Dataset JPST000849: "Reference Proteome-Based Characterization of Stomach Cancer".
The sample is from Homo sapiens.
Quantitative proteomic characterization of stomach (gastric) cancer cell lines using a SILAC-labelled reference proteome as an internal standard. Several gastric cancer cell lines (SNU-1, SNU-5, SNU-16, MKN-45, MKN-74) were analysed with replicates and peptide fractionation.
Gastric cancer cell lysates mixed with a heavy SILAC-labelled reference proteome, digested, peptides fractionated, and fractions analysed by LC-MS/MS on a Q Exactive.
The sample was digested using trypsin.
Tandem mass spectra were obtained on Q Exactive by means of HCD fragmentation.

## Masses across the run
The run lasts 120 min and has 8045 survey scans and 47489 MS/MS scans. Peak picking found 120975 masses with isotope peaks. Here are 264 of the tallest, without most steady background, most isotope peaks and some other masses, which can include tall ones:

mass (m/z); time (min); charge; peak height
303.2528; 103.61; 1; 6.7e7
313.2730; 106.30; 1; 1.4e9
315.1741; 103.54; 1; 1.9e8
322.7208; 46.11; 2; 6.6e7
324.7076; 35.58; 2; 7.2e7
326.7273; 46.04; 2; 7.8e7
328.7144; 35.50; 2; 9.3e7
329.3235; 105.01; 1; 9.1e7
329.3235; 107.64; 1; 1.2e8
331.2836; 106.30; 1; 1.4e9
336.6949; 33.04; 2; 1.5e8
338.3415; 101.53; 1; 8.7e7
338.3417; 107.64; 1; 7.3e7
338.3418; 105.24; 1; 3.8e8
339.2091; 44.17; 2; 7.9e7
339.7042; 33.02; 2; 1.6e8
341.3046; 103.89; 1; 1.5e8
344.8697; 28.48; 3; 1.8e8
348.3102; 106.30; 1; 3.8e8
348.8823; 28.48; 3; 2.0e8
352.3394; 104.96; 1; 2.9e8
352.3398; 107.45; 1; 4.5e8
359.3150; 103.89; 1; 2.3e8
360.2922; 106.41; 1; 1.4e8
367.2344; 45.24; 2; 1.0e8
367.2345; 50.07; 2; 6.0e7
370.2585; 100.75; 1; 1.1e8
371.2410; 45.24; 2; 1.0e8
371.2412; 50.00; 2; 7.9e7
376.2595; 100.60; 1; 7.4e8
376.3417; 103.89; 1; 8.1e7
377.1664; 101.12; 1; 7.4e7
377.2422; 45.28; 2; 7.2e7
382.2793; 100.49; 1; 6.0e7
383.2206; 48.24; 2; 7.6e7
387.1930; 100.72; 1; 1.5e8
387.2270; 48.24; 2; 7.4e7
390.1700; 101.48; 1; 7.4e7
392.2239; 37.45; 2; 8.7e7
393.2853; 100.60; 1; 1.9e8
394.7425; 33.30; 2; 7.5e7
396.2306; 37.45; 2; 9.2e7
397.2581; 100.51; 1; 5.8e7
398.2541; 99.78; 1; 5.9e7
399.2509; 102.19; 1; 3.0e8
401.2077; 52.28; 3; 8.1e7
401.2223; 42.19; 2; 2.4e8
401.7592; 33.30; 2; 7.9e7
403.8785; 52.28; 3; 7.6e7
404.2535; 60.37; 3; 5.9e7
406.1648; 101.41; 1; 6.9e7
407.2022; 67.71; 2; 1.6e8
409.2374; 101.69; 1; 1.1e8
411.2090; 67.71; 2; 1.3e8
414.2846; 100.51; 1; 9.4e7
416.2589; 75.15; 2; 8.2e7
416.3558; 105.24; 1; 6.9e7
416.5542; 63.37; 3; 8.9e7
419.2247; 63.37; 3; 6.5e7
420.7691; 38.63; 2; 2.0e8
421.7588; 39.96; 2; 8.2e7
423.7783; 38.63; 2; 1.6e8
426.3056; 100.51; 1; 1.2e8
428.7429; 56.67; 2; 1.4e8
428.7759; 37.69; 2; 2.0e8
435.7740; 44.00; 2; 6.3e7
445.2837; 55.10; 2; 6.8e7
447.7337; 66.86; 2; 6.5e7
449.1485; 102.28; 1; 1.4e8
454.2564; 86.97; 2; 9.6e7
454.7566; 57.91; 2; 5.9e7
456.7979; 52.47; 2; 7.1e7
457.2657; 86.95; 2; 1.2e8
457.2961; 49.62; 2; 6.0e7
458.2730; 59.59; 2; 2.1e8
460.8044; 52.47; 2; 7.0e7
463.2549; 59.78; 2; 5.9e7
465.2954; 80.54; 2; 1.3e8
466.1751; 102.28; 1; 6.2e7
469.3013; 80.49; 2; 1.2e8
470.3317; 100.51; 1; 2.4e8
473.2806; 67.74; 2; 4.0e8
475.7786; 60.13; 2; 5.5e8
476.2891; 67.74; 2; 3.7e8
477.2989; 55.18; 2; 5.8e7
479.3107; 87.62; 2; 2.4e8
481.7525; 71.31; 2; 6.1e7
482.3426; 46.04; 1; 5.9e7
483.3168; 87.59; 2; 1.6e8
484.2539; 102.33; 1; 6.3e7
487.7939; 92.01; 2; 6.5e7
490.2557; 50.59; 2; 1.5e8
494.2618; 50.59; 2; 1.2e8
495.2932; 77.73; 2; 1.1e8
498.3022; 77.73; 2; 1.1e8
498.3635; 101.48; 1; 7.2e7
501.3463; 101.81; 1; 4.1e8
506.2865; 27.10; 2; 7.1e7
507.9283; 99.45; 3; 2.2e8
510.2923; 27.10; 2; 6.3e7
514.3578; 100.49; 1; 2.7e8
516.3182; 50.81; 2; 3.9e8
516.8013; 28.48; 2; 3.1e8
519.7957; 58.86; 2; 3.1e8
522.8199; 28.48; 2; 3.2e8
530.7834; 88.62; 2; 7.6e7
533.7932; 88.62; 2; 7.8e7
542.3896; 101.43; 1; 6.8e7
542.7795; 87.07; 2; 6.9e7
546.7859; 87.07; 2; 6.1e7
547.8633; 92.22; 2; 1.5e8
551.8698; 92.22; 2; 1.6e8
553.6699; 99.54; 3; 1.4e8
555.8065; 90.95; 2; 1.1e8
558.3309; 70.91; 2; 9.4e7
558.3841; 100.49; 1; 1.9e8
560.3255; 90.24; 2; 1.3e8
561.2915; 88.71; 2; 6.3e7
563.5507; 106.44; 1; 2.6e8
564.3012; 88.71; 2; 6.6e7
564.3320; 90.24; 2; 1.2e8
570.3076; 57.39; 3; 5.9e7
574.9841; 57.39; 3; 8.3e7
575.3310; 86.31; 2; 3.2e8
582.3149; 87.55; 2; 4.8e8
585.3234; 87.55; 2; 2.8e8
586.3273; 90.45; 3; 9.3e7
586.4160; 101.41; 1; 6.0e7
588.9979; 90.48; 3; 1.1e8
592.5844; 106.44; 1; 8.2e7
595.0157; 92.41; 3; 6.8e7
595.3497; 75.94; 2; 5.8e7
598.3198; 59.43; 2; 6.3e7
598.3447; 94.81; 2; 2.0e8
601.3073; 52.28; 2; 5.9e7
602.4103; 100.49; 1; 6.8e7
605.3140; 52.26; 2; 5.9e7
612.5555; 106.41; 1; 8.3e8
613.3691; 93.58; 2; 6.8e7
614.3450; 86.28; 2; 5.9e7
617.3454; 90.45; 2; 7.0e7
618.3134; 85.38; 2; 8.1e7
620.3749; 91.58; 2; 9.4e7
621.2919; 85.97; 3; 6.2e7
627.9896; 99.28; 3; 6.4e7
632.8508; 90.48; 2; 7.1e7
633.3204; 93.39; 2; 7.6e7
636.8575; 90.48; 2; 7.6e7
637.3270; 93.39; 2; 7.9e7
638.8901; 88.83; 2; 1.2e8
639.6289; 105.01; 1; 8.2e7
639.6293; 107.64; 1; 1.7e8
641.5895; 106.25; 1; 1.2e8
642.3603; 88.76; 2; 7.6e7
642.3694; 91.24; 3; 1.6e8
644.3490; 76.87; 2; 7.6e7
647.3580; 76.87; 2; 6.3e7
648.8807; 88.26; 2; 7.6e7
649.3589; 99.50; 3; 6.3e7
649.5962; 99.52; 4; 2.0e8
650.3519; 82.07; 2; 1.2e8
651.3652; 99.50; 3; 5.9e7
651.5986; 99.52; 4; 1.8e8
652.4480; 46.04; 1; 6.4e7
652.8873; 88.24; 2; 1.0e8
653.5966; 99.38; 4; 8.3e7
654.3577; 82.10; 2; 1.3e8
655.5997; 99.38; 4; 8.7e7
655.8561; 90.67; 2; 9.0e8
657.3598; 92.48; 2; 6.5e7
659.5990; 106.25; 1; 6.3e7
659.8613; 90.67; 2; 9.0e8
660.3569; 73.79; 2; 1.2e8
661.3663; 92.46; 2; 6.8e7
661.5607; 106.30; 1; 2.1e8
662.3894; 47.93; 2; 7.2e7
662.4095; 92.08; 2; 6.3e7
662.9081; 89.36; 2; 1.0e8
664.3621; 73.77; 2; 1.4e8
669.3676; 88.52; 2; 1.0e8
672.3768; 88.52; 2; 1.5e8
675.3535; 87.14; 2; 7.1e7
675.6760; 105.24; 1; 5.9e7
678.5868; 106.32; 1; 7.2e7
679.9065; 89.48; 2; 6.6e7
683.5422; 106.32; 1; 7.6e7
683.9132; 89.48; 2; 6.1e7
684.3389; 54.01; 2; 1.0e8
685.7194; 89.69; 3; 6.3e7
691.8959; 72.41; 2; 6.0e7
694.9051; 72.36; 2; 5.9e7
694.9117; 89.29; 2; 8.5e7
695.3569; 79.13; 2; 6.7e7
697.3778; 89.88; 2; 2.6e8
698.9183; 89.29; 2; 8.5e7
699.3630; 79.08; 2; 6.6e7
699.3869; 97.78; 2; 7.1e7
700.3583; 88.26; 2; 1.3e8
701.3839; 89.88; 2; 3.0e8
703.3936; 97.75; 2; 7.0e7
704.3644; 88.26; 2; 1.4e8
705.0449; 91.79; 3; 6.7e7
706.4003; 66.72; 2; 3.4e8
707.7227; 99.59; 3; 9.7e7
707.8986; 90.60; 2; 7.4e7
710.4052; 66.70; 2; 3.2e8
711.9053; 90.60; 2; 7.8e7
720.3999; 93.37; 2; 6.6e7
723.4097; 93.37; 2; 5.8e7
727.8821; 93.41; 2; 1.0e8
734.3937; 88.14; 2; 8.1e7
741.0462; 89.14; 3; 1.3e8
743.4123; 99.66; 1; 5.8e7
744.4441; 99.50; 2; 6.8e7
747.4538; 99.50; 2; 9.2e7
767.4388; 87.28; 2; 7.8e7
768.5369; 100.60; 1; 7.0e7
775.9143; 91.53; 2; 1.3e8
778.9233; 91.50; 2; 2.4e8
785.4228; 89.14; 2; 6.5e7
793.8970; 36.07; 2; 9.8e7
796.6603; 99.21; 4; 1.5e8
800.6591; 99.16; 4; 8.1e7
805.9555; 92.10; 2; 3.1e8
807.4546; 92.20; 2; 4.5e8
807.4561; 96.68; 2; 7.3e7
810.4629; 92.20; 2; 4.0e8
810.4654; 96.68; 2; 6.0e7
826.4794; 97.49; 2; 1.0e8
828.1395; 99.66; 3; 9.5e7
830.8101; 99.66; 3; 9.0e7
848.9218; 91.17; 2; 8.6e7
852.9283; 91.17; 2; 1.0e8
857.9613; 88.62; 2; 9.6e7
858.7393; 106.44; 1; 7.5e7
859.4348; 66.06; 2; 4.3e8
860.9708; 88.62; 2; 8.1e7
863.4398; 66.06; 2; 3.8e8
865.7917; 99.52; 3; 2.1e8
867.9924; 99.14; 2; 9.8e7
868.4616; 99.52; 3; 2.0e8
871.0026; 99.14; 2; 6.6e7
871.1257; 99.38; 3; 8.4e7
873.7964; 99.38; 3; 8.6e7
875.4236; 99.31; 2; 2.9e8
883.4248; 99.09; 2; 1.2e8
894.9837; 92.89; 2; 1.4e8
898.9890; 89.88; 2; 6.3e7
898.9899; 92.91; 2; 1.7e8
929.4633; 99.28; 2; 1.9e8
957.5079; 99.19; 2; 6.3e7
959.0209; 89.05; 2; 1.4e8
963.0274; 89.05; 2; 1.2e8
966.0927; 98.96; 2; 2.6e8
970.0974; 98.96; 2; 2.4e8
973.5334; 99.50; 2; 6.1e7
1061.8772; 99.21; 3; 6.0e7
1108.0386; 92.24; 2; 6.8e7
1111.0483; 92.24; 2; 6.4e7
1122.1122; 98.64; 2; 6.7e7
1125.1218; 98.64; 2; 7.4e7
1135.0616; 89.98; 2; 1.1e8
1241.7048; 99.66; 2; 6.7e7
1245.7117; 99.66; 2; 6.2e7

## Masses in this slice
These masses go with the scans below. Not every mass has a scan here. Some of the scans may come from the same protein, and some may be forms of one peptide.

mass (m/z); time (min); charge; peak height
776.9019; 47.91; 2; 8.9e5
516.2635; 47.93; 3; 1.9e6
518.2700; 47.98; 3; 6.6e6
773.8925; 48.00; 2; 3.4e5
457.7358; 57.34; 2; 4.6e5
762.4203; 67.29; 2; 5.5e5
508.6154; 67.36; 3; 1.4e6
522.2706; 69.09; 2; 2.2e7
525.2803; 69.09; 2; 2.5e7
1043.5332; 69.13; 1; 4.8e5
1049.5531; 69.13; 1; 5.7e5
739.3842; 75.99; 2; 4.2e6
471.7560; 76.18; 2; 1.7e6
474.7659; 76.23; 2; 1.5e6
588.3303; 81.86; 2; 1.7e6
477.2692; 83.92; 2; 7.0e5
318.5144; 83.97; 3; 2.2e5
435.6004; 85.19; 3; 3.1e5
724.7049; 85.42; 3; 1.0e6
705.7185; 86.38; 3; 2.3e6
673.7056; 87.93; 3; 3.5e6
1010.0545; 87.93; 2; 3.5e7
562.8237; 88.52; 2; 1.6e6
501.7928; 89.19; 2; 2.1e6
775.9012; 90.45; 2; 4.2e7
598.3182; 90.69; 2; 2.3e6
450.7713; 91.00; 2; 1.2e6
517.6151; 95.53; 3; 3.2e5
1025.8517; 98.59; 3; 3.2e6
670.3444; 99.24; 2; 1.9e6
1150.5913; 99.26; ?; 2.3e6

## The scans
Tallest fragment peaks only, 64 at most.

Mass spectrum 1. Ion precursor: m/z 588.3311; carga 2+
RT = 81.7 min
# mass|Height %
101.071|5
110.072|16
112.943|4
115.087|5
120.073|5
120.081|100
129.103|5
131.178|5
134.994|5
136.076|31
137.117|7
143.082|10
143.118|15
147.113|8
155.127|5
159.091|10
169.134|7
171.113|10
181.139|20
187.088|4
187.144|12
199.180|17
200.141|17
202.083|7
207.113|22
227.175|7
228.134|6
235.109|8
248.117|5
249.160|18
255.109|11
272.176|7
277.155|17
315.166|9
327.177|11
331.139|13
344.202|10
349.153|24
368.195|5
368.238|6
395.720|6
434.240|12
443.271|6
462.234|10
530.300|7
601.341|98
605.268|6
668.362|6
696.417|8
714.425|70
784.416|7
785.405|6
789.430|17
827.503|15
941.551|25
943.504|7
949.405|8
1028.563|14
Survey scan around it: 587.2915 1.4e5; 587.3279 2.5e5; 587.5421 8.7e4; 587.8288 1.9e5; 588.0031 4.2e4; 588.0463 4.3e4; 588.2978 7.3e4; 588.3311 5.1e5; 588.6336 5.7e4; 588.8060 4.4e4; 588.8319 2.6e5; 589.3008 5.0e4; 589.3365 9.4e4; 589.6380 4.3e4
Labelled peaks: 181.14 y(1)+, 344.20 y(2)+, 443.27 y(3)+, 601.34 y(5)+, 714.43 y(6)+, 827.50 y(7)+, 941.55 y(8)+, 235.11 b(2)+, 349.15 b(3)+, 462.23 b(4)+, 327.18 y(2)-NH3+, 696.42 y(6)-H2O+, 331.14 b(3)-H2O+, 207.11 a(2)+, 434.24 a(4)+, 143.12 int. LG-CO, 171.11 int. LG, 199.18 int. LL-CO, 200.14 int. NL-CO, 202.08 int. SN, 227.18 int. LL, 228.13 int. NL, 315.17 int. SNL, 120.08 Imm-F, 136.08 Imm-Y
Interpretation: FSNLLGTVYR[+6.0201] - 99%
Source protein: Periodic tryptophan protein 2 homolog (PWP2, Q15269)

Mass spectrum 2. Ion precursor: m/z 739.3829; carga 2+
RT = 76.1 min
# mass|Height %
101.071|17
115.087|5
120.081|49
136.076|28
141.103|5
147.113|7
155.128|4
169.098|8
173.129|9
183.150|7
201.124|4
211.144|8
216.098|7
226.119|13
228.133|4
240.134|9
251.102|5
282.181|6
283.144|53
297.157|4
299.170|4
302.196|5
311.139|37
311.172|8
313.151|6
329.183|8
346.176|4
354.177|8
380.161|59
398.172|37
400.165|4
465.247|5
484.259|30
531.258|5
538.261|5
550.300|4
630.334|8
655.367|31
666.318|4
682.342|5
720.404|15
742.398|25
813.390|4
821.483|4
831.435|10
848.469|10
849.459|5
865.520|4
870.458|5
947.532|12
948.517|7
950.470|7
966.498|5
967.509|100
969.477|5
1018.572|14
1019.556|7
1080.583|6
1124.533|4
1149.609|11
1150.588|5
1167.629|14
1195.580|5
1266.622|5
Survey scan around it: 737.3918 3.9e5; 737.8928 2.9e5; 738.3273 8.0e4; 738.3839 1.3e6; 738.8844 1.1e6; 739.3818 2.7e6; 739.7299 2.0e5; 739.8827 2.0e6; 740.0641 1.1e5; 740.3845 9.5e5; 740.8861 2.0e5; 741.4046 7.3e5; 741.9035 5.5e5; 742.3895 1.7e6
Labelled peaks: 155.13 y(1)+, 302.20 y(2)+, 655.37 y(5)+, 742.40 y(6)+, 870.46 y(7)+, 967.51 y(8)+, 484.26 y(8)++, 1167.63 y(10)+, 311.14 b(2)+, 398.17 b(3)+, 1149.61 y(10)-H2O+, 380.16 b(3)-H2O+, 283.14 a(2)+, 173.13 int. SL-CO, 183.15 int. LP-CO, 201.12 int. SL, 211.14 int. LP, 216.10 int. QS, 226.12 int. PQ, 251.10 int. YS, 313.15 int. PQS, 354.18 int. PQQ, 538.26 int. PQSPQ, 666.32 int. PQSPQQ, 101.07 Imm-Q, 120.08 Imm-F, 136.08 Imm-Y
Interpretation: FYSLPQSPQQFK[+8.0142] - 99%
Source protein: Aspartate--tRNA ligase, mitochondrial (DARS2, Q6PI48)

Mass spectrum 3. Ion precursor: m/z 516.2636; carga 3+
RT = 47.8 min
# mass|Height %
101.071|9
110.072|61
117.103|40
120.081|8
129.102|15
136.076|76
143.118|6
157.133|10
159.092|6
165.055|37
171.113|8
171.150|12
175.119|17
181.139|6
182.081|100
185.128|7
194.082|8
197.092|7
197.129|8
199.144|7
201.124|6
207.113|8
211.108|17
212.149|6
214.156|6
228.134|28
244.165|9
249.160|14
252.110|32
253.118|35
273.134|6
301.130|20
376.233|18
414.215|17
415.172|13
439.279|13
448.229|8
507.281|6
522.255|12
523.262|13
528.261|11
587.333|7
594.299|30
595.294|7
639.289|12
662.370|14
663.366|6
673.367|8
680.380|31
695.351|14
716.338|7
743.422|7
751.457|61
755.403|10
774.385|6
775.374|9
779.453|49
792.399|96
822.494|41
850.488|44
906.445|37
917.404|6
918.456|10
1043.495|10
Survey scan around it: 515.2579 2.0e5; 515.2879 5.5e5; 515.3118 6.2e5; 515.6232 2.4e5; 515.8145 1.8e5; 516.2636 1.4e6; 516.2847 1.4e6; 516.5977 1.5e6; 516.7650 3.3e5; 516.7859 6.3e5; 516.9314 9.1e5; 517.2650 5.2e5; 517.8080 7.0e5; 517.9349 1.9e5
Labelled peaks: 175.12 y(1)+, 523.26 y(4)+, 594.30 y(5)+, 695.35 y(6)+, 792.40 y(7)+, 906.45 y(8)+, 1043.50 y(9)+, 522.26 y(9)++, 228.13 b(2)+, 774.39 y(7)-H2O+, 775.37 y(7)-NH3+, 211.11 b(2)-NH3+, 414.22 int. IYH, 415.17 int. YHN, 528.26 int. IYHN, 101.07 Imm-Q, 110.07 Imm-H, 120.08 Imm-F, 136.08 Imm-Y
Interpretation: VQIYHNPTANSFR - 99%
Source protein: Vasodilator-stimulated phosphoprotein (VASP, P50552)

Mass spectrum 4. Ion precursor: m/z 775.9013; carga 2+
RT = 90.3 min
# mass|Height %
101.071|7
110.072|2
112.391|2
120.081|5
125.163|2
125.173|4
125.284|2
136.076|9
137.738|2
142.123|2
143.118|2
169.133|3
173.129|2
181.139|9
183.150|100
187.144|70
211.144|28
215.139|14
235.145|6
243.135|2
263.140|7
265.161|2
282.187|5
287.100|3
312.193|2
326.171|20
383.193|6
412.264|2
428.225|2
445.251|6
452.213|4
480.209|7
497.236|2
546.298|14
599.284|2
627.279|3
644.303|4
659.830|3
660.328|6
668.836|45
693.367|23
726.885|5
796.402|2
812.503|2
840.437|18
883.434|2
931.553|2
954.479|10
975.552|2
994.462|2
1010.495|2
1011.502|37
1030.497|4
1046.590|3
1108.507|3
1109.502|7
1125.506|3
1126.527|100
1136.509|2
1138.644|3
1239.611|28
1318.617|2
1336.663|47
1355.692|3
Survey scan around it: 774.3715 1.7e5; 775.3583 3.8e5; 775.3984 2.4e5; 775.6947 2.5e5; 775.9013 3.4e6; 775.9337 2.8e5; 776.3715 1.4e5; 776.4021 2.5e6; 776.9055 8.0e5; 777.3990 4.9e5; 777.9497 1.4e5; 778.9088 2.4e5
Labelled peaks: 181.14 y(1)+, 282.19 y(2)+, 445.25 y(3)+, 546.30 y(4)+, 693.37 y(5)+, 840.44 y(6)+, 954.48 y(7)+, 1011.50 y(8)+, 1126.53 y(9)+, 1239.61 y(10)+, 1336.66 y(11)+, 668.84 y(11)++, 215.14 b(2)+, 312.19 b(3)+, 265.16 y(2)-NH3+, 428.23 y(3)-NH3+, 1108.51 y(9)-H2O+, 1109.50 y(9)-NH3+, 659.83 y(11)-H2O++, 660.33 y(11)-NH3++, 187.14 a(2)+, 183.15 int. IP-CO, 211.14 int. IP, 287.10 int. DGN, 326.17 int. PID, 383.19 int. PIDG, 497.24 int. PIDGN, 644.30 int. PIDGNF, 120.08 Imm-F, 136.08 Imm-Y
Interpretation: TIPIDGNFFTYTR[+6.0201] - 99%
Source protein: Aldehyde dehydrogenase 1A1 (ALDH1A1, P00352)

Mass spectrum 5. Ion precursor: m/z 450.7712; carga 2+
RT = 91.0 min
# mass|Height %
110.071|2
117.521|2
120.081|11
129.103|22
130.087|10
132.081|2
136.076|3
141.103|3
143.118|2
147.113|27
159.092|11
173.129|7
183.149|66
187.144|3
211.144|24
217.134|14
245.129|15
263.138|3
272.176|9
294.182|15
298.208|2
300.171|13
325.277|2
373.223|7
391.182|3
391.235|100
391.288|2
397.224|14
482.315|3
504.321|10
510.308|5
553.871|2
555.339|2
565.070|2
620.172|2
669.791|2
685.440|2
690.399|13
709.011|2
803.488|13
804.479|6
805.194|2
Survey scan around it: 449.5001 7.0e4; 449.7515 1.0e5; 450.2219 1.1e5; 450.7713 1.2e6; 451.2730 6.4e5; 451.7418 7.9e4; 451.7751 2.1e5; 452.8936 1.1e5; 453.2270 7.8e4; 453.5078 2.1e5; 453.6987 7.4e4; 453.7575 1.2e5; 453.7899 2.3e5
Labelled peaks: 147.11 y(1)+, 294.18 y(2)+, 391.24 y(3)+, 504.32 y(4)+, 690.40 y(5)+, 803.49 y(6)+, 211.14 b(2)+, 397.22 b(3)+, 510.31 b(4)+, 129.10 y(1)-H2O+, 130.09 y(1)-NH3+, 373.22 y(3)-H2O+, 183.15 a(2)+, 482.32 a(4)+, 217.13 int. PF-CO, 245.13 int. PF, 272.18 int. LW-CO, 300.17 int. LW, 120.08 Imm-F, 159.09 Imm-W
Interpretation: PLWIPFK - 99%
Source protein: Condensin complex subunit 1 (NCAPD2, Q15021)

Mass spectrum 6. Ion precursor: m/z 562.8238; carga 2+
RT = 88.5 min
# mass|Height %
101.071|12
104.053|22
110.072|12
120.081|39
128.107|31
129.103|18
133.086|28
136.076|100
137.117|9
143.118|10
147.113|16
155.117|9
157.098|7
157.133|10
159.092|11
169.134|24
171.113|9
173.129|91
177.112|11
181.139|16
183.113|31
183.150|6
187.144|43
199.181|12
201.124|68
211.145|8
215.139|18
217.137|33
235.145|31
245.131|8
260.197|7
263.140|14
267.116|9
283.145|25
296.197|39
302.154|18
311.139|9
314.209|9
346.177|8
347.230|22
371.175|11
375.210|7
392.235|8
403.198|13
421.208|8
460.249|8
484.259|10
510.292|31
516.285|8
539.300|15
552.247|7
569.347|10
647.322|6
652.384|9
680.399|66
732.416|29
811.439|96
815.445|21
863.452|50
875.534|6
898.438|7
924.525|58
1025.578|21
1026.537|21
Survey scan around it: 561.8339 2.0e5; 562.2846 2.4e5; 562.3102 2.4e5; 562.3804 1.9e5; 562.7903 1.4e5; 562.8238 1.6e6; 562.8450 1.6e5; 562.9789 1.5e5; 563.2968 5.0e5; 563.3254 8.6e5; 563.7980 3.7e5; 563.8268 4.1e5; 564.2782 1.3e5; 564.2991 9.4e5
Labelled peaks: 147.11 y(1)+, 260.20 y(2)+, 347.23 y(3)+, 510.29 y(4)+, 680.40 y(6)+, 811.44 y(7)+, 924.53 y(8)+, 1025.58 y(9)+, 201.12 b(2)+, 314.21 b(3)+, 129.10 y(1)-H2O+, 183.11 b(2)-H2O+, 296.20 b(3)-H2O+, 484.26 b(5)-H2O+, 173.13 a(2)+, 143.12 int. GI-CO, 171.11 int. GI, 187.14 int. TI-CO, 215.14 int. TI, 217.14 int. IM-CO, 245.13 int. IM, 302.15 int. IMG, 346.18 int. TIM, 421.21 int. GIYS, 104.05 Imm-M, 136.08 Imm-Y
Interpretation: VTIMGIYSIK - 99%
Source protein: DNA replication licensing factor MCM5 (MCM5, P33992)

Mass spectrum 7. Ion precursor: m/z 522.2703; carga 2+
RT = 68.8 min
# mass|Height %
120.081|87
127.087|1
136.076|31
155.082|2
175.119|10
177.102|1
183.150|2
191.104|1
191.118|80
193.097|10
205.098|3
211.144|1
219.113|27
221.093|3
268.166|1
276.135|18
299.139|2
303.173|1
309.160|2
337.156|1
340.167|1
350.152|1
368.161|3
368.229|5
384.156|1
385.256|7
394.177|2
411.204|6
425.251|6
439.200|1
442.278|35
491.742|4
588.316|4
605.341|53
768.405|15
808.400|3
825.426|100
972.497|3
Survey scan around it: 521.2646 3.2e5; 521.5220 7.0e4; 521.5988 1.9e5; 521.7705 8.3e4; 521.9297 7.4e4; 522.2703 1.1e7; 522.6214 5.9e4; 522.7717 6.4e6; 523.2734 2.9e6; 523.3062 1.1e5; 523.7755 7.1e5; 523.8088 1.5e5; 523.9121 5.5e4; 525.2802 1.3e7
Labelled peaks: 175.12 y(1)+, 385.26 y(3)+, 442.28 y(4)+, 605.34 y(5)+, 303.17 y(5)++, 768.41 y(6)+, 825.43 y(7)+, 972.50 y(8)+, 219.11 b(2)+, 276.14 b(3)+, 439.20 b(4)+, 368.23 y(3)-NH3+, 425.25 y(4)-NH3+, 588.32 y(5)-NH3+, 808.40 y(7)-NH3+, 191.12 a(2)+, 411.20 a(4)+, 127.09 int. GP-CO, 155.08 int. GP, 177.10 int. FG-CO, 183.15 int. PL-CO, 193.10 int. GY-CO, 205.10 int. FG, 211.14 int. PL, 221.09 int. GY, 268.17 int. GPL, 368.16 int. FGY, 384.16 int. GYY, 120.08 Imm-F, 136.08 Imm-Y
Interpretation: AFGYYGPLR - 99%
Source protein: Serine/arginine-rich splicing factor 3 (SRSF3, P84103)

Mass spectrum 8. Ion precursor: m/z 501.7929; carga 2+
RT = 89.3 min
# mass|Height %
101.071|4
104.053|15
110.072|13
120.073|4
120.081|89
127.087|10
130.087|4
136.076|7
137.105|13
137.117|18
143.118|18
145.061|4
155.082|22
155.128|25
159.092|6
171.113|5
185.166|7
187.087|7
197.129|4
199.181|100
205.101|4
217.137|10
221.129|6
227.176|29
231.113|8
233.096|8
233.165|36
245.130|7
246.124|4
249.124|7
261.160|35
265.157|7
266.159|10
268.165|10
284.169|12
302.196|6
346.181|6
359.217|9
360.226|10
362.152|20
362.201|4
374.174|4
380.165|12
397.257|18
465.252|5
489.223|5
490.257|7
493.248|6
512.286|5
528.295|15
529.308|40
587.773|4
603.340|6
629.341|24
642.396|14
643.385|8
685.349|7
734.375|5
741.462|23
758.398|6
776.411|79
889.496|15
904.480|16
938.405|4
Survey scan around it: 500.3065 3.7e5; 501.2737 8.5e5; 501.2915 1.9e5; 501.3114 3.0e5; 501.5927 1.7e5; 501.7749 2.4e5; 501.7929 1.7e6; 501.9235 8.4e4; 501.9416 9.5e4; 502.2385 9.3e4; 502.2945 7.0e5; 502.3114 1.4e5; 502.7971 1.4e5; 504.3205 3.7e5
Labelled peaks: 155.13 y(1)+, 284.17 y(2)+, 397.26 y(3)+, 528.30 y(4)+, 629.34 y(5)+, 776.41 y(6)+, 889.50 y(7)+, 227.18 b(2)+, 137.12 y(1)-H2O+, 266.16 y(2)-H2O+, 758.40 y(6)-H2O+, 199.18 a(2)+, 205.10 int. TM-CO, 217.14 int. ML-CO, 221.13 int. FT-CO, 231.11 int. FT-H2O, 233.10 int. TM, 233.17 int. LF-CO, 245.13 int. ML, 249.12 int. FT, 261.16 int. LF, 346.18 int. TML, 362.15 int. FTM-H2O, 374.17 int. MLE, 380.17 int. FTM, 493.25 int. LFTM, 104.05 Imm-M, 120.08 Imm-F
Interpretation: LLFTMLEK[+8.0142] - 99%
Source protein: Condensin complex subunit 1 (NCAPD2, Q15021)

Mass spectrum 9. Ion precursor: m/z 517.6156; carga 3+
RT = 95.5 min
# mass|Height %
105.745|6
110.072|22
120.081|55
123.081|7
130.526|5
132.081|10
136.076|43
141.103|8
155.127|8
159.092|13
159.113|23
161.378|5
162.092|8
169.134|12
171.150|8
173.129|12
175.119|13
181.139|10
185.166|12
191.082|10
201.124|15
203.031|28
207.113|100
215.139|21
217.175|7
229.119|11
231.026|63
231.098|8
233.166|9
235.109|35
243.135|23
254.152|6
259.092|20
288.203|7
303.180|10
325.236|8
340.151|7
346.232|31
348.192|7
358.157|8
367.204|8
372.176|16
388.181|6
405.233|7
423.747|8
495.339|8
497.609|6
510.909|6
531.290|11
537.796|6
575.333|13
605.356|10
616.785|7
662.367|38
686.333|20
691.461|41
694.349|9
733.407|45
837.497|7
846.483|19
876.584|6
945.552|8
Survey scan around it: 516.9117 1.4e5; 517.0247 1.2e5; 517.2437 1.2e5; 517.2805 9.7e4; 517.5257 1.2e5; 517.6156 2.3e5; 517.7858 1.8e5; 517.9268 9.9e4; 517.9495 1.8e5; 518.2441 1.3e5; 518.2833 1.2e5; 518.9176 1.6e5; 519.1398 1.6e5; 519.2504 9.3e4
Labelled peaks: 181.14 y(1)+, 405.23 y(3)+, 575.33 y(5)+, 662.37 y(6)+, 733.41 y(7)+, 367.20 y(7)++, 846.48 y(8)+, 423.75 y(8)++, 945.55 y(9)+, 537.80 y(10)++, 235.11 b(2)+, 348.19 b(3)+, 207.11 a(2)+, 372.18 int. LEE, 110.07 Imm-H, 120.08 Imm-F
Interpretation: SFLEEVLASGLHSR[+6.0201] - 99%
Source protein: Vacuolar protein sorting-associated protein 45 (VPS45, Q9NRW7)

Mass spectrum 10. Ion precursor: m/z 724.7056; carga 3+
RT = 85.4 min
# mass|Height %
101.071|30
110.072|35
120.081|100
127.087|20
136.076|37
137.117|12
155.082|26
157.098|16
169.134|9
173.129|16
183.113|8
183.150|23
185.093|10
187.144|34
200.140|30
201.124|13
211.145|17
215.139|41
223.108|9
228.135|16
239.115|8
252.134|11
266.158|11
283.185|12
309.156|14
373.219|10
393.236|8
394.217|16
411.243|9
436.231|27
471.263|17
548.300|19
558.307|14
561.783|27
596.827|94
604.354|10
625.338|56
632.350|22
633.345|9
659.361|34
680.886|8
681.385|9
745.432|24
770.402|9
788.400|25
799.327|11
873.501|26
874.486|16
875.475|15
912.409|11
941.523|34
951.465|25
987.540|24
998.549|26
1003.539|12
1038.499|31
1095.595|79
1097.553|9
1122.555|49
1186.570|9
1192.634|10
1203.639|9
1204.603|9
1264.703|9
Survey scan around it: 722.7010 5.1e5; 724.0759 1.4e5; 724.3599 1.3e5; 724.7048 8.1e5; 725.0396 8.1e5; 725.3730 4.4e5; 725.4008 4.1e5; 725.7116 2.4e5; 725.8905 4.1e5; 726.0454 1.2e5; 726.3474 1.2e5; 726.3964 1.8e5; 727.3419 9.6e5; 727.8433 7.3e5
Labelled peaks: 283.19 y(2)+, 411.24 y(3)+, 558.31 y(4)+, 659.36 y(5)+, 788.40 y(6)+, 951.47 y(7)+, 1038.50 y(8)+, 228.14 b(2)+, 436.23 b(4)+, 632.35 b(6)+, 745.43 b(7)+, 373.22 b(7)++, 873.50 b(8)+, 987.54 b(9)+, 137.12 y(1)-H2O+, 266.16 y(2)-NH3+, 393.24 y(3)-H2O+, 394.22 y(3)-NH3+, 770.40 y(6)-H2O+, 1203.64 b(11)-H2O+, 1204.60 b(11)-NH3+, 200.14 a(2)+, 604.35 a(6)+, 101.07 Imm-Q, 110.07 Imm-H, 120.08 Imm-F, 136.08 Imm-Y
Interpretation: NLAHPVIQNFSYETFQQK[+8.0142] - 99%
Source protein: Telomeric repeat-binding factor 2 (TERF2, Q15554)

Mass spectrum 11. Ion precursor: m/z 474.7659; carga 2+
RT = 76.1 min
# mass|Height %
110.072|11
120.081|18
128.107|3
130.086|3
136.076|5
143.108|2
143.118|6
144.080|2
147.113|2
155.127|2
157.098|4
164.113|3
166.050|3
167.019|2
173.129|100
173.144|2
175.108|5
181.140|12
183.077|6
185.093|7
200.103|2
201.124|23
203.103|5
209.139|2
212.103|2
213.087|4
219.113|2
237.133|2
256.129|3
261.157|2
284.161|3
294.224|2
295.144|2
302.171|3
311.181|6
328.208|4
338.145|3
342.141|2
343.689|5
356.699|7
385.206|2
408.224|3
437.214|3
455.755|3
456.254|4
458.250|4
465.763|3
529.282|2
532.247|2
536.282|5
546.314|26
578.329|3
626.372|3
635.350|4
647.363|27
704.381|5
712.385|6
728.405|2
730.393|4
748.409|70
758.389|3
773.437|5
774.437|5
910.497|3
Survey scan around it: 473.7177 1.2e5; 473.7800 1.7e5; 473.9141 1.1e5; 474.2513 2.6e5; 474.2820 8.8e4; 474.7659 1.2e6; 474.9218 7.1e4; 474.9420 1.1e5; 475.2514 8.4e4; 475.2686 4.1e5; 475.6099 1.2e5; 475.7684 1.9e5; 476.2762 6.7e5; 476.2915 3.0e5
Labelled peaks: 181.14 y(1)+, 328.21 y(2)+, 546.31 y(4)+, 647.36 y(5)+, 748.41 y(6)+, 201.12 b(2)+, 302.17 b(3)+, 164.11 y(1)-NH3+, 311.18 y(2)-NH3+, 458.25 y(3)-NH3+, 529.28 y(4)-NH3+, 730.39 y(6)-H2O+, 284.16 b(3)-H2O+, 385.21 b(4)-H2O+, 173.13 a(2)+, 465.76 precursor-H2O++, 175.11 int. TT-CO, 185.09 int. TT-H2O, 203.10 int. TT, 219.11 int. AF, 295.14 int. FF, 120.08 Imm-F
Interpretation: SLTTAFFR[+6.0201] - 99%
Source protein: Ras-related protein Rab-27A (RAB27A, P51159) (or a close relative)

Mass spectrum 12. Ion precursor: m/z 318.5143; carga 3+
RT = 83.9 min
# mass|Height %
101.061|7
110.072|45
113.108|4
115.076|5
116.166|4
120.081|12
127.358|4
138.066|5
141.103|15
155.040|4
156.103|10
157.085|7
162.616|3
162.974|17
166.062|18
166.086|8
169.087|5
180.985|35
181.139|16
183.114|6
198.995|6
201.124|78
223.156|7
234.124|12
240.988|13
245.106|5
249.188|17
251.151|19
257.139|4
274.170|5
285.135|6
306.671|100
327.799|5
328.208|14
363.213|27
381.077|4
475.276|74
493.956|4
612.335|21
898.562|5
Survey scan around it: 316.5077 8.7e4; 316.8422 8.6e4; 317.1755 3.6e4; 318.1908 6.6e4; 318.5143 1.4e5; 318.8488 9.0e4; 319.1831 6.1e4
Labelled peaks: 181.14 y(1)+, 328.21 y(2)+, 475.28 y(3)+, 612.34 y(4)+, 306.67 y(4)++, 363.21 y(5)++, 201.12 a(2)+, 223.16 int. IH-CO, 251.15 int. IH, 257.14 int. HF-CO, 285.14 int. HF, 110.07 Imm-H, 120.08 Imm-F
Interpretation: DIIHFFR[+6.0201] - 99%
Source protein: Double-strand break repair protein MRE11 (MRE11, P49959)

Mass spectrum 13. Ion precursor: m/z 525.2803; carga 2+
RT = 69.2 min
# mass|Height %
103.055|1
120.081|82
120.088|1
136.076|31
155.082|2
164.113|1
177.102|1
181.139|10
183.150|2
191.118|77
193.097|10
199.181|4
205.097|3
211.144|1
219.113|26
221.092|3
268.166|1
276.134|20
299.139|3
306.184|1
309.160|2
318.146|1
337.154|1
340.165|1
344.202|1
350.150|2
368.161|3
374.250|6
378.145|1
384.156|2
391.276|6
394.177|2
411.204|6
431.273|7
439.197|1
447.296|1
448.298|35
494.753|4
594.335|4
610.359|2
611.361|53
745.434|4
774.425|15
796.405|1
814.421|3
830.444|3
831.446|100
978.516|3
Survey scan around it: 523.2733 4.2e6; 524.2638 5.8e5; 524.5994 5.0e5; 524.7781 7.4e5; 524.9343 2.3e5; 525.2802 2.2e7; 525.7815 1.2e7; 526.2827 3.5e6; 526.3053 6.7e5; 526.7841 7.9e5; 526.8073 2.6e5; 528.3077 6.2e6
Against scan 7, this peptide measures about 6.02 Da heavier. Shared peaks include scan 7's b(2)+, b(3)+ and b(4)+. Moved by the same mass, divided by the ion's charge: scan 7's y(1)+ to 181.14, y(3)+ to 391.28, y(4)+ to 448.30, y(5)+ to 611.36, y(5)++ to 306.18.
Labelled peaks: 181.14 y(1)+, 391.28 y(3)+, 448.30 y(4)+, 611.36 y(5)+, 306.18 y(5)++, 774.43 y(6)+, 831.45 y(7)+, 978.52 y(8)+, 219.11 b(2)+, 276.13 b(3)+, 439.20 b(4)+, 164.11 y(1)-NH3+, 374.25 y(3)-NH3+, 431.27 y(4)-NH3+, 594.34 y(5)-NH3+, 814.42 y(7)-NH3+, 191.12 a(2)+, 411.20 a(4)+, 155.08 int. GP, 177.10 int. FG-CO, 183.15 int. PL-CO, 193.10 int. GY-CO, 205.10 int. FG, 211.14 int. PL, 221.09 int. GY, 268.17 int. GPL, 318.15 int. YGP, 368.16 int. FGY, 384.16 int. GYY, 120.08 Imm-F, 136.08 Imm-Y
Interpretation: AFGYYGPLR[+6.0201] - 99%
Source protein: Serine/arginine-rich splicing factor 3 (SRSF3, P84103)

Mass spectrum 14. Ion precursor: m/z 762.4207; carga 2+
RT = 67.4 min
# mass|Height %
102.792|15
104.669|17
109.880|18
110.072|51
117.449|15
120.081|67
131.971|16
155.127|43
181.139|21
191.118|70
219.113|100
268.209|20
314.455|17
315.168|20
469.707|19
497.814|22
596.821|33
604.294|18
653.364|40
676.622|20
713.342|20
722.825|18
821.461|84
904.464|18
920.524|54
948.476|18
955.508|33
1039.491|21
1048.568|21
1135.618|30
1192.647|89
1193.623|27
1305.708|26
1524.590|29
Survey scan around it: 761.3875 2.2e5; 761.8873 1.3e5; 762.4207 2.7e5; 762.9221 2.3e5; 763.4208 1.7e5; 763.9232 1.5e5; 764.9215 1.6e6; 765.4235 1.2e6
Labelled peaks: 155.13 y(1)+, 268.21 y(2)+, 821.46 y(7)+, 920.52 y(8)+, 1048.57 y(9)+, 1135.62 y(10)+, 1192.65 y(11)+, 596.82 y(11)++, 1305.71 y(12)+, 653.36 y(12)++, 219.11 b(2)+, 1039.49 b(10)-NH3+, 191.12 a(2)+, 110.07 Imm-H, 120.08 Imm-F
Interpretation: FAIGSQVSEHSIIK[+8.0142] - 99%
Source protein: DNA replication licensing factor MCM5 (MCM5, P33992)

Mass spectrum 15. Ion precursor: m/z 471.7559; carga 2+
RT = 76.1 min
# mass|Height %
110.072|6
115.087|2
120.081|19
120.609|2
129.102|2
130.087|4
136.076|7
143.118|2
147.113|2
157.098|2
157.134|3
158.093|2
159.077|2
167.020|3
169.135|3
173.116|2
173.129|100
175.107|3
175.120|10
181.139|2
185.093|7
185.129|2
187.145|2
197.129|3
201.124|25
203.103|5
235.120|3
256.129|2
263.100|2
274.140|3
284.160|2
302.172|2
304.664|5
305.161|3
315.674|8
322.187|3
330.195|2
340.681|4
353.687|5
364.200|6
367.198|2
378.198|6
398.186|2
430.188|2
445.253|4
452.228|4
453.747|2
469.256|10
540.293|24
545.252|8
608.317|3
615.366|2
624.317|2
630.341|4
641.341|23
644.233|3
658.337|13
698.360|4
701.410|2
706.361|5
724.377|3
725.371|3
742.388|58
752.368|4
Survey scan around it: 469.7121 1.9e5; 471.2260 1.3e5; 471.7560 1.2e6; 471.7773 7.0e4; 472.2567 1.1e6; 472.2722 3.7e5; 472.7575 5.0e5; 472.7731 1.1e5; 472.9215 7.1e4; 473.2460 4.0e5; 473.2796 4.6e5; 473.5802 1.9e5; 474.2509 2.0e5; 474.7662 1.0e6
Against scan 11, the neutral mass is about 6.02 Da lighter. The peaks in common include scan 11's b(2)+ and b(3)+. Moved by the same mass: scan 11's y(1)+ to 175.12, y(2)+ to 322.19, y(4)+ to 540.29, y(5)+ to 641.34, y(6)+ to 742.39.
Labelled peaks: 175.12 y(1)+, 322.19 y(2)+, 469.26 y(3)+, 540.29 y(4)+, 641.34 y(5)+, 742.39 y(6)+, 201.12 b(2)+, 302.17 b(3)+, 158.09 y(1)-NH3+, 305.16 y(2)-NH3+, 452.23 y(3)-NH3+, 624.32 y(5)-NH3+, 724.38 y(6)-H2O+, 284.16 b(3)-H2O+, 173.13 a(2)+, 175.11 int. TT-CO, 185.09 int. TT-H2O, 203.10 int. TT, 256.13 int. TTA-H2O, 274.14 int. TTA, 120.08 Imm-F
Interpretation: SLTTAFFR - 99%
Source protein: Ras-related protein Rab-27A (RAB27A, P51159) (or a close relative)

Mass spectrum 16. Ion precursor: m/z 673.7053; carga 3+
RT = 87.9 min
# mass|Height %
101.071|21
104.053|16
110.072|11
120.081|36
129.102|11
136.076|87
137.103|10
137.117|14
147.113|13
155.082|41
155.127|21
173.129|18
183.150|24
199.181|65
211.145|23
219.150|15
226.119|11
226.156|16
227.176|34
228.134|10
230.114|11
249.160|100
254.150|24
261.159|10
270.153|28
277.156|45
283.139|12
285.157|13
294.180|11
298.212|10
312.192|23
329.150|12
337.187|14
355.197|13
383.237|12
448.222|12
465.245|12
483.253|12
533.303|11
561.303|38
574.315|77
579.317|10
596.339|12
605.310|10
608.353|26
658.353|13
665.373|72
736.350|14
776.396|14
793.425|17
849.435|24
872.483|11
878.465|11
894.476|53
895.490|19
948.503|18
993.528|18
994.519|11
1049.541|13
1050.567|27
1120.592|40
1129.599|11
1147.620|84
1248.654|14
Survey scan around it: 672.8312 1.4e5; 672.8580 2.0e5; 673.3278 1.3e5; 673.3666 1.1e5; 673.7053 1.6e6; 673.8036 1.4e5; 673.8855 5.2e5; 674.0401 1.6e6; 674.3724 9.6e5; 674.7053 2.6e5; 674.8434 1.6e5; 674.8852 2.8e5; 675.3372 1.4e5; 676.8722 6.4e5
Labelled peaks: 155.13 y(1)+, 270.15 y(2)+, 383.24 y(3)+, 608.35 y(5)+, 665.37 y(6)+, 793.43 y(7)+, 894.48 y(8)+, 993.53 y(9)+, 1050.57 y(10)+, 1147.62 y(11)+, 574.32 y(11)++, 1248.65 y(12)+, 277.16 b(2)+, 561.30 b(5)+, 658.35 b(6)+, 872.48 b(8)+, 137.12 y(1)-H2O+, 776.40 y(7)-NH3+, 1129.60 y(11)-H2O+, 249.16 a(2)+, 155.08 int. PG, 183.15 int. PL-CO, 199.18 int. IL-CO, 211.15 int. PL, 226.12 int. PQ, 227.18 int. IL, 230.11 int. TQ, 254.15 int. PGV, 283.14 int. QGP, 285.16 int. LGN, 294.18 int. PLT-H2O, 312.19 int. PLT, 355.20 int. TPGV, 483.25 int. PGVTQ, 101.07 Imm-Q, 136.08 Imm-Y
Interpretation: YILGNPLTPGVTQGPQIDK[+8.0142] - 99%
Source protein: Aldehyde dehydrogenase 1A1 (ALDH1A1, P00352)

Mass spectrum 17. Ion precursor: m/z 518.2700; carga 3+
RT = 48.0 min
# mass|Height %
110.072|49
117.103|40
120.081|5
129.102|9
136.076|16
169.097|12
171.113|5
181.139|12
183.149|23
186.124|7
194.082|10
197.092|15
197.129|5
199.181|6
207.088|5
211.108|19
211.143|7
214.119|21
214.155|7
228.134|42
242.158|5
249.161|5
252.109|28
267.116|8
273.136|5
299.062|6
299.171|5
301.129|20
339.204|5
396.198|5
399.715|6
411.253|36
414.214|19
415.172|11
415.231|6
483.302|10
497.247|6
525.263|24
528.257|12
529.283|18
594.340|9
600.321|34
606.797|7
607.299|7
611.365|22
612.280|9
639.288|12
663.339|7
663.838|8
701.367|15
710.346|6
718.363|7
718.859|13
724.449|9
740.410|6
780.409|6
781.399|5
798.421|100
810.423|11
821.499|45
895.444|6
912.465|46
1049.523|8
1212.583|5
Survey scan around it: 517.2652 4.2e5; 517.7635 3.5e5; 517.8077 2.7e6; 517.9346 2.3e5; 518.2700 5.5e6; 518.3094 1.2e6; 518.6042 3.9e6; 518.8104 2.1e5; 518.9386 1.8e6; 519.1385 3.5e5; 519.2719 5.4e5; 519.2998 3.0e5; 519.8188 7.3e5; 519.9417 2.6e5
Relative to scan 3, the neutral mass is about 6.02 Da heavier. Recurring here: scan 3's b(2)+. Shifted by that mass: scan 3's y(1)+ to 181.14, y(4)+ to 529.28, y(5)+ to 600.32, y(6)+ to 701.37, y(7)+ to 798.42.
Labelled peaks: 181.14 y(1)+, 529.28 y(4)+, 600.32 y(5)+, 701.37 y(6)+, 798.42 y(7)+, 399.72 y(7)++, 912.47 y(8)+, 1049.52 y(9)+, 525.26 y(9)++, 1212.58 y(10)+, 606.80 y(10)++, 663.34 y(11)++, 228.13 b(2)+, 780.41 y(7)-H2O+, 781.40 y(7)-NH3+, 895.44 y(8)-NH3+, 718.36 y(12)-H2O++, 718.86 y(12)-NH3++, 211.11 b(2)-NH3+, 252.11 int. HN, 273.14 int. YH-CO, 301.13 int. YH, 414.21 int. IYH, 415.17 int. YHN, 528.26 int. IYHN, 110.07 Imm-H, 120.08 Imm-F, 136.08 Imm-Y, 607.30 y(10)++ 13C, 663.84 y(11)++ 13C
Interpretation: VQIYHNPTANSFR[+6.0201] - 99%
Source protein: Vasodilator-stimulated phosphoprotein (VASP, P50552)

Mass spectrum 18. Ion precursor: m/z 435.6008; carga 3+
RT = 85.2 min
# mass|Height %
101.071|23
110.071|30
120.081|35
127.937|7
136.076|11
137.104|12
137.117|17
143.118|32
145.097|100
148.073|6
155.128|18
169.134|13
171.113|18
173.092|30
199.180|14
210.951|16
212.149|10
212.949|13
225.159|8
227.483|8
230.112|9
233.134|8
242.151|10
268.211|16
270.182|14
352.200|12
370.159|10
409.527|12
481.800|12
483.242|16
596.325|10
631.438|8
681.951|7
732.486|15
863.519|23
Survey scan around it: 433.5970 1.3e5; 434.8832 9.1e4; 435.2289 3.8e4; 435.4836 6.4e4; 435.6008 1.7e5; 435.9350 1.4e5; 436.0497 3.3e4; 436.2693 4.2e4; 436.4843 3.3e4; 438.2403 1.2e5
Labelled peaks: 155.13 y(1)+, 268.21 y(2)+, 631.44 y(5)+, 732.49 y(6)+, 863.52 y(7)+, 481.80 y(8)++, 173.09 b(2)+, 230.11 b(3)+, 137.12 y(1)-H2O+, 145.10 a(2)+, 143.12 int. GL-CO, 171.11 int. GL, 242.15 int. AGL, 270.18 int. GLV, 352.20 int. THL, 483.24 int. MTHL, 110.07 Imm-H
Interpretation: TAGLVMTHLILK[+8.0142] - 99%
Source protein: Condensin complex subunit 1 (NCAPD2, Q15021)

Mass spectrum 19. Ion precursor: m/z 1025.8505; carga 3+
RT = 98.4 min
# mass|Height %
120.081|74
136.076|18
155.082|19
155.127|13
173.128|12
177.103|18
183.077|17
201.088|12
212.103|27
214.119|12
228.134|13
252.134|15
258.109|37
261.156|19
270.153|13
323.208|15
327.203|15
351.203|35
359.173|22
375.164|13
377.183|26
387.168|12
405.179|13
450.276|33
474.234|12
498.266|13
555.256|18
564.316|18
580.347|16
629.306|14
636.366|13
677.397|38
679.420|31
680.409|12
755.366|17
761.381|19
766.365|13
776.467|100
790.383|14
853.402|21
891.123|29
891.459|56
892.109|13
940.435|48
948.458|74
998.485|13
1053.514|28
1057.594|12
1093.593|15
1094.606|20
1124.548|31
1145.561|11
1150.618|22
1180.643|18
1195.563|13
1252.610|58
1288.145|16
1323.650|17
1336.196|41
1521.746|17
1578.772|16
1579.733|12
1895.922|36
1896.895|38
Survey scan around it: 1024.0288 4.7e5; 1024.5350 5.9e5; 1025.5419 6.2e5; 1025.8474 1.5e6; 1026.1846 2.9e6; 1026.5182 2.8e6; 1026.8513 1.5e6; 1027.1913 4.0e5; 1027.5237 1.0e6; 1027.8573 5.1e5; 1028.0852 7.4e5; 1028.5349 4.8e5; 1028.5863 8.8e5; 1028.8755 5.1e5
Labelled peaks: 155.13 y(1)+, 270.15 y(2)+, 498.27 y(4)+, 629.31 y(5)+, 766.37 y(6)+, 853.40 y(7)+, 940.44 y(8)+, 1053.51 y(9)+, 1124.55 y(10)+, 1252.61 y(12)+, 1323.65 y(13)+, 1521.75 y(15)+, 761.38 y(15)++, 1578.77 y(16)+, 1895.92 y(19)+, 948.46 y(19)++, 1336.20 y(27)++, 201.09 b(2)+, 258.11 b(3)+, 405.18 b(4)+, 755.37 b(8)+, 1180.64 b(12)+, 183.08 b(2)-H2O+, 387.17 b(4)-H2O+, 377.18 a(4)+, 155.08 int. PG, 214.12 int. VN, 228.13 int. NI, 252.13 int. PPG, 327.20 int. VNI, 351.20 int. PPGV, 375.16 int. PGYG, 450.28 int. PPGVV, 564.32 int. PPGVVN, 580.35 int. PGVVNI, 120.08 Imm-F, 136.08 Imm-Y
Interpretation: EAGFPPGVVNIVPGYGPTAGAAISSHMDIDK[+8.0142] - 99%
Source protein: Aldehyde dehydrogenase 1A1 (ALDH1A1, P00352)

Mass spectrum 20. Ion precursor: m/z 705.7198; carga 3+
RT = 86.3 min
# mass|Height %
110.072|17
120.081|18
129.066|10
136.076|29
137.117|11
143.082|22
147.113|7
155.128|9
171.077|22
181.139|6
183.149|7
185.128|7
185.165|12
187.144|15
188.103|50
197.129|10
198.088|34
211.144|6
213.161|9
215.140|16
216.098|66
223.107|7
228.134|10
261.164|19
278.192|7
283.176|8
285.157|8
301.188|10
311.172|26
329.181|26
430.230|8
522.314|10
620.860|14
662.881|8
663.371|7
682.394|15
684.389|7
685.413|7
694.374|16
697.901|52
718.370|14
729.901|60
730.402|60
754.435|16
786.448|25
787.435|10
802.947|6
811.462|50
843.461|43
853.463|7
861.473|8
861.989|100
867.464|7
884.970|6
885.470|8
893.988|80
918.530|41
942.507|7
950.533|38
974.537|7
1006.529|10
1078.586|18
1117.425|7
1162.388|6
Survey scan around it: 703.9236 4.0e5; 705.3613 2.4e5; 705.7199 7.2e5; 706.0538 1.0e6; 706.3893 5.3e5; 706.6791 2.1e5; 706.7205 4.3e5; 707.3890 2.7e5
Labelled peaks: 181.14 y(1)+, 278.19 y(2)+, 682.39 y(6)+, 1078.59 y(10)+, 620.86 y(11)++, 694.37 y(12)++, 729.90 y(13)++, 786.45 y(14)++, 843.46 y(15)++, 893.99 y(16)++, 950.53 y(17)++, 216.10 b(2)+, 329.18 b(3)+, 430.23 b(4)+, 261.16 y(2)-NH3+, 697.90 y(13)-CH4SO++, 811.46 y(15)-CH4SO++, 861.99 y(16)-CH4SO++, 884.97 y(16)-H2O++, 885.47 y(16)-NH3++, 918.53 y(17)-CH4SO++, 198.09 b(2)-H2O+, 311.17 b(3)-H2O+, 188.10 a(2)+, 301.19 a(3)+, 684.39 precursor-CH4SO+++, 183.15 int. LP-CO, 185.13 int. IA, 187.14 int. TL-CO, 197.13 int. TL-H2O, 211.14 int. LP, 215.14 int. TL, 228.13 int. NI, 136.08 Imm-Y, 730.40 y(13)++ 13C
Interpretation: NTLTNIAM[+15.9949]R[+6.0201]PGLEGYALPR[+6.0201] - 99%
Source protein: DNA replication licensing factor MCM5 (MCM5, P33992)

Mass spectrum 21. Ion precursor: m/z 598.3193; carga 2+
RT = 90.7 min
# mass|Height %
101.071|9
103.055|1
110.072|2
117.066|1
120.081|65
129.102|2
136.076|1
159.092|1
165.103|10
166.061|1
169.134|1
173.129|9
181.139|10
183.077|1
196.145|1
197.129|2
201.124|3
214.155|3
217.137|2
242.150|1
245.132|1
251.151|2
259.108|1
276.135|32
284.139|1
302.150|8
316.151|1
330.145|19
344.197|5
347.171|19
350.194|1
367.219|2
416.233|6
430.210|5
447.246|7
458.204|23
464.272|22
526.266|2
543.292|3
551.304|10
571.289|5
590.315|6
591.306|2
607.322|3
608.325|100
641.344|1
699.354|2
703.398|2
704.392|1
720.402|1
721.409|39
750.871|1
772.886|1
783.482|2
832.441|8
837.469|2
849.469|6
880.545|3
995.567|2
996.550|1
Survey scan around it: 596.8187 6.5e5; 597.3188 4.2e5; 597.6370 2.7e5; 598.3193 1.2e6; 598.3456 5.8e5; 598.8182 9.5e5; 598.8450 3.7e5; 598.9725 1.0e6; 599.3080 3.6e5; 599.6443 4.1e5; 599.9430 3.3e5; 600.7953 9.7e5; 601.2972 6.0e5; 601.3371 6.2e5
Labelled peaks: 181.14 y(1)+, 367.22 y(2)+, 464.27 y(3)+, 551.30 y(4)+, 608.33 y(5)+, 721.41 y(6)+, 849.47 y(7)+, 347.17 b(3)+, 350.19 y(2)-NH3+, 447.25 y(3)-NH3+, 590.32 y(5)-H2O+, 703.40 y(6)-H2O+, 832.44 y(7)-NH3+, 416.23 y(7)-H2O++, 183.08 b(2)-NH3+, 330.15 b(3)-NH3+, 458.20 b(4)-NH3+, 571.29 b(5)-NH3+, 101.07 a(1)+, 214.16 int. QI-CO, 242.15 int. QI, 276.14 int. FQ, 284.14 int. PW, 120.08 Imm-F, 159.09 Imm-W
Interpretation: QAFQIGSPWR[+6.0201] - 99%
Source protein: Aldehyde dehydrogenase 1A1 (ALDH1A1, P00352)

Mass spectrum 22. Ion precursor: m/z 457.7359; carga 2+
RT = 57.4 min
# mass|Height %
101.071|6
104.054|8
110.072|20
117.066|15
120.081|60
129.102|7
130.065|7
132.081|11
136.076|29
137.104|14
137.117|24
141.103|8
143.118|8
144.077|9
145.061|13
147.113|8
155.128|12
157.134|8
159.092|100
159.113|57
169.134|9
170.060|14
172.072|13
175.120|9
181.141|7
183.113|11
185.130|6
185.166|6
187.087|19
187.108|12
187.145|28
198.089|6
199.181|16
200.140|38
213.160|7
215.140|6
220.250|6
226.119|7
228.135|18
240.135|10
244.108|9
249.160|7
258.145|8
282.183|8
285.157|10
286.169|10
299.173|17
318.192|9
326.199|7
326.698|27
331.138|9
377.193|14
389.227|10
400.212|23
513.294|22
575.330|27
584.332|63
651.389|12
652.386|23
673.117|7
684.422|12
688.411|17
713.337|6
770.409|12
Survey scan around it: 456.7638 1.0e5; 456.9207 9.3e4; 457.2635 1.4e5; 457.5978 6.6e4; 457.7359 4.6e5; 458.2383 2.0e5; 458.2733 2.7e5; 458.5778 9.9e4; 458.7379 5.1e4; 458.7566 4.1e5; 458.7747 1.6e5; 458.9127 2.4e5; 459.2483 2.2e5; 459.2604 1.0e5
Labelled peaks: 155.13 y(1)+, 286.17 y(2)+, 400.21 y(3)+, 513.29 y(4)+, 584.33 y(5)+, 770.41 y(6)+, 145.06 b(2)+, 331.14 b(3)+, 137.12 y(1)-H2O+, 377.19 y(6)-NH3++, 117.07 a(2)+, 299.17 int. ALN, 104.05 Imm-M, 159.09 Imm-W
Interpretation: SGWALNMK[+8.0142] - 99%
Source protein: Tyrosine-protein kinase CSK (CSK, P41240)

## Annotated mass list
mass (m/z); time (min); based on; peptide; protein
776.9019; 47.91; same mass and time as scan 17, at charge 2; VQIYHNPTANSFR[+6.0201]; VASP
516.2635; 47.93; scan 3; VQIYHNPTANSFR; VASP
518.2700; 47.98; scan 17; VQIYHNPTANSFR[+6.0201]; VASP
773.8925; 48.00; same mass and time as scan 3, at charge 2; VQIYHNPTANSFR; VASP
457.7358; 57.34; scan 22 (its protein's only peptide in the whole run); SGWALNMK[+8.0142]; CSK (rests on one peptide)
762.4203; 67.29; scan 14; FAIGSQVSEHSIIK[+8.0142]; MCM5
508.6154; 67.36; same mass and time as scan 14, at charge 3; FAIGSQVSEHSIIK[+8.0142]; MCM5
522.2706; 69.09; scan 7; AFGYYGPLR; SRSF3
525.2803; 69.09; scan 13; AFGYYGPLR[+6.0201]; SRSF3
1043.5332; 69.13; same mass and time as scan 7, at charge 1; AFGYYGPLR; SRSF3
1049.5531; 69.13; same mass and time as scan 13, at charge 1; AFGYYGPLR[+6.0201]; SRSF3
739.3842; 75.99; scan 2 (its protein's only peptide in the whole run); FYSLPQSPQQFK[+8.0142]; DARS2 (rests on one peptide)
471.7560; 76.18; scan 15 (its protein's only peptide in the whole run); SLTTAFFR; RAB27A (or a close relative) (rests on one peptide)
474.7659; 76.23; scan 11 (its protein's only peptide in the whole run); SLTTAFFR[+6.0201]; RAB27A (or a close relative) (rests on one peptide)
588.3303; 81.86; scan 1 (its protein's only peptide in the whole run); FSNLLGTVYR[+6.0201]; PWP2 (rests on one peptide)
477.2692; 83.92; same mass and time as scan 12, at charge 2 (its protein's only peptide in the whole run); DIIHFFR[+6.0201]; MRE11 (rests on one peptide)
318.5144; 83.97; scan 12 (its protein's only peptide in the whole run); DIIHFFR[+6.0201]; MRE11 (rests on one peptide)
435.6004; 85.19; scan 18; TAGLVMTHLILK[+8.0142]; NCAPD2
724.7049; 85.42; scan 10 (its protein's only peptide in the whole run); NLAHPVIQNFSYETFQQK[+8.0142]; TERF2 (rests on one peptide)
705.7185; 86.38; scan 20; NTLTNIAM[+15.9949]R[+6.0201]PGLEGYALPR[+6.0201]; MCM5
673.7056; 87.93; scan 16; YILGNPLTPGVTQGPQIDK[+8.0142]; ALDH1A1
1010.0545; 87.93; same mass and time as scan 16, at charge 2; YILGNPLTPGVTQGPQIDK[+8.0142]; ALDH1A1
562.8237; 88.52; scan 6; VTIMGIYSIK; MCM5
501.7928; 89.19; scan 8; LLFTMLEK[+8.0142]; NCAPD2
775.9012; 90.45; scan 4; TIPIDGNFFTYTR[+6.0201]; ALDH1A1
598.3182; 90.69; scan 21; QAFQIGSPWR[+6.0201]; ALDH1A1
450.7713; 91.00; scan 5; PLWIPFK; NCAPD2
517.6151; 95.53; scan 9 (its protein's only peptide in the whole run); SFLEEVLASGLHSR[+6.0201]; VPS45 (rests on one peptide)
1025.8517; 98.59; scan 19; EAGFPPGVVNIVPGYGPTAGAAISSHMDIDK[+8.0142]; ALDH1A1
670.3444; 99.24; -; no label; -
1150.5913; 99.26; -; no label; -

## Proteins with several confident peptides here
- Scans 4, 16, 19 and 21: 4 peptides of Aldehyde dehydrogenase 1A1 (ALDH1A1, P00352). These scans cover residues 69-78, 144-156, 211-241 and 330-348 of its 501 residues.
- Scans 5, 8 and 18: 3 peptides of Condensin complex subunit 1 (NCAPD2, Q15021). These scans cover residues 862-868, 1058-1065 and 1111-1122 of its 1401 residues.
- Scans 6, 14 and 20: 3 peptides of DNA replication licensing factor MCM5 (MCM5, P33992). These scans cover residues 177-195, 263-272 and 683-696 of its 734 residues.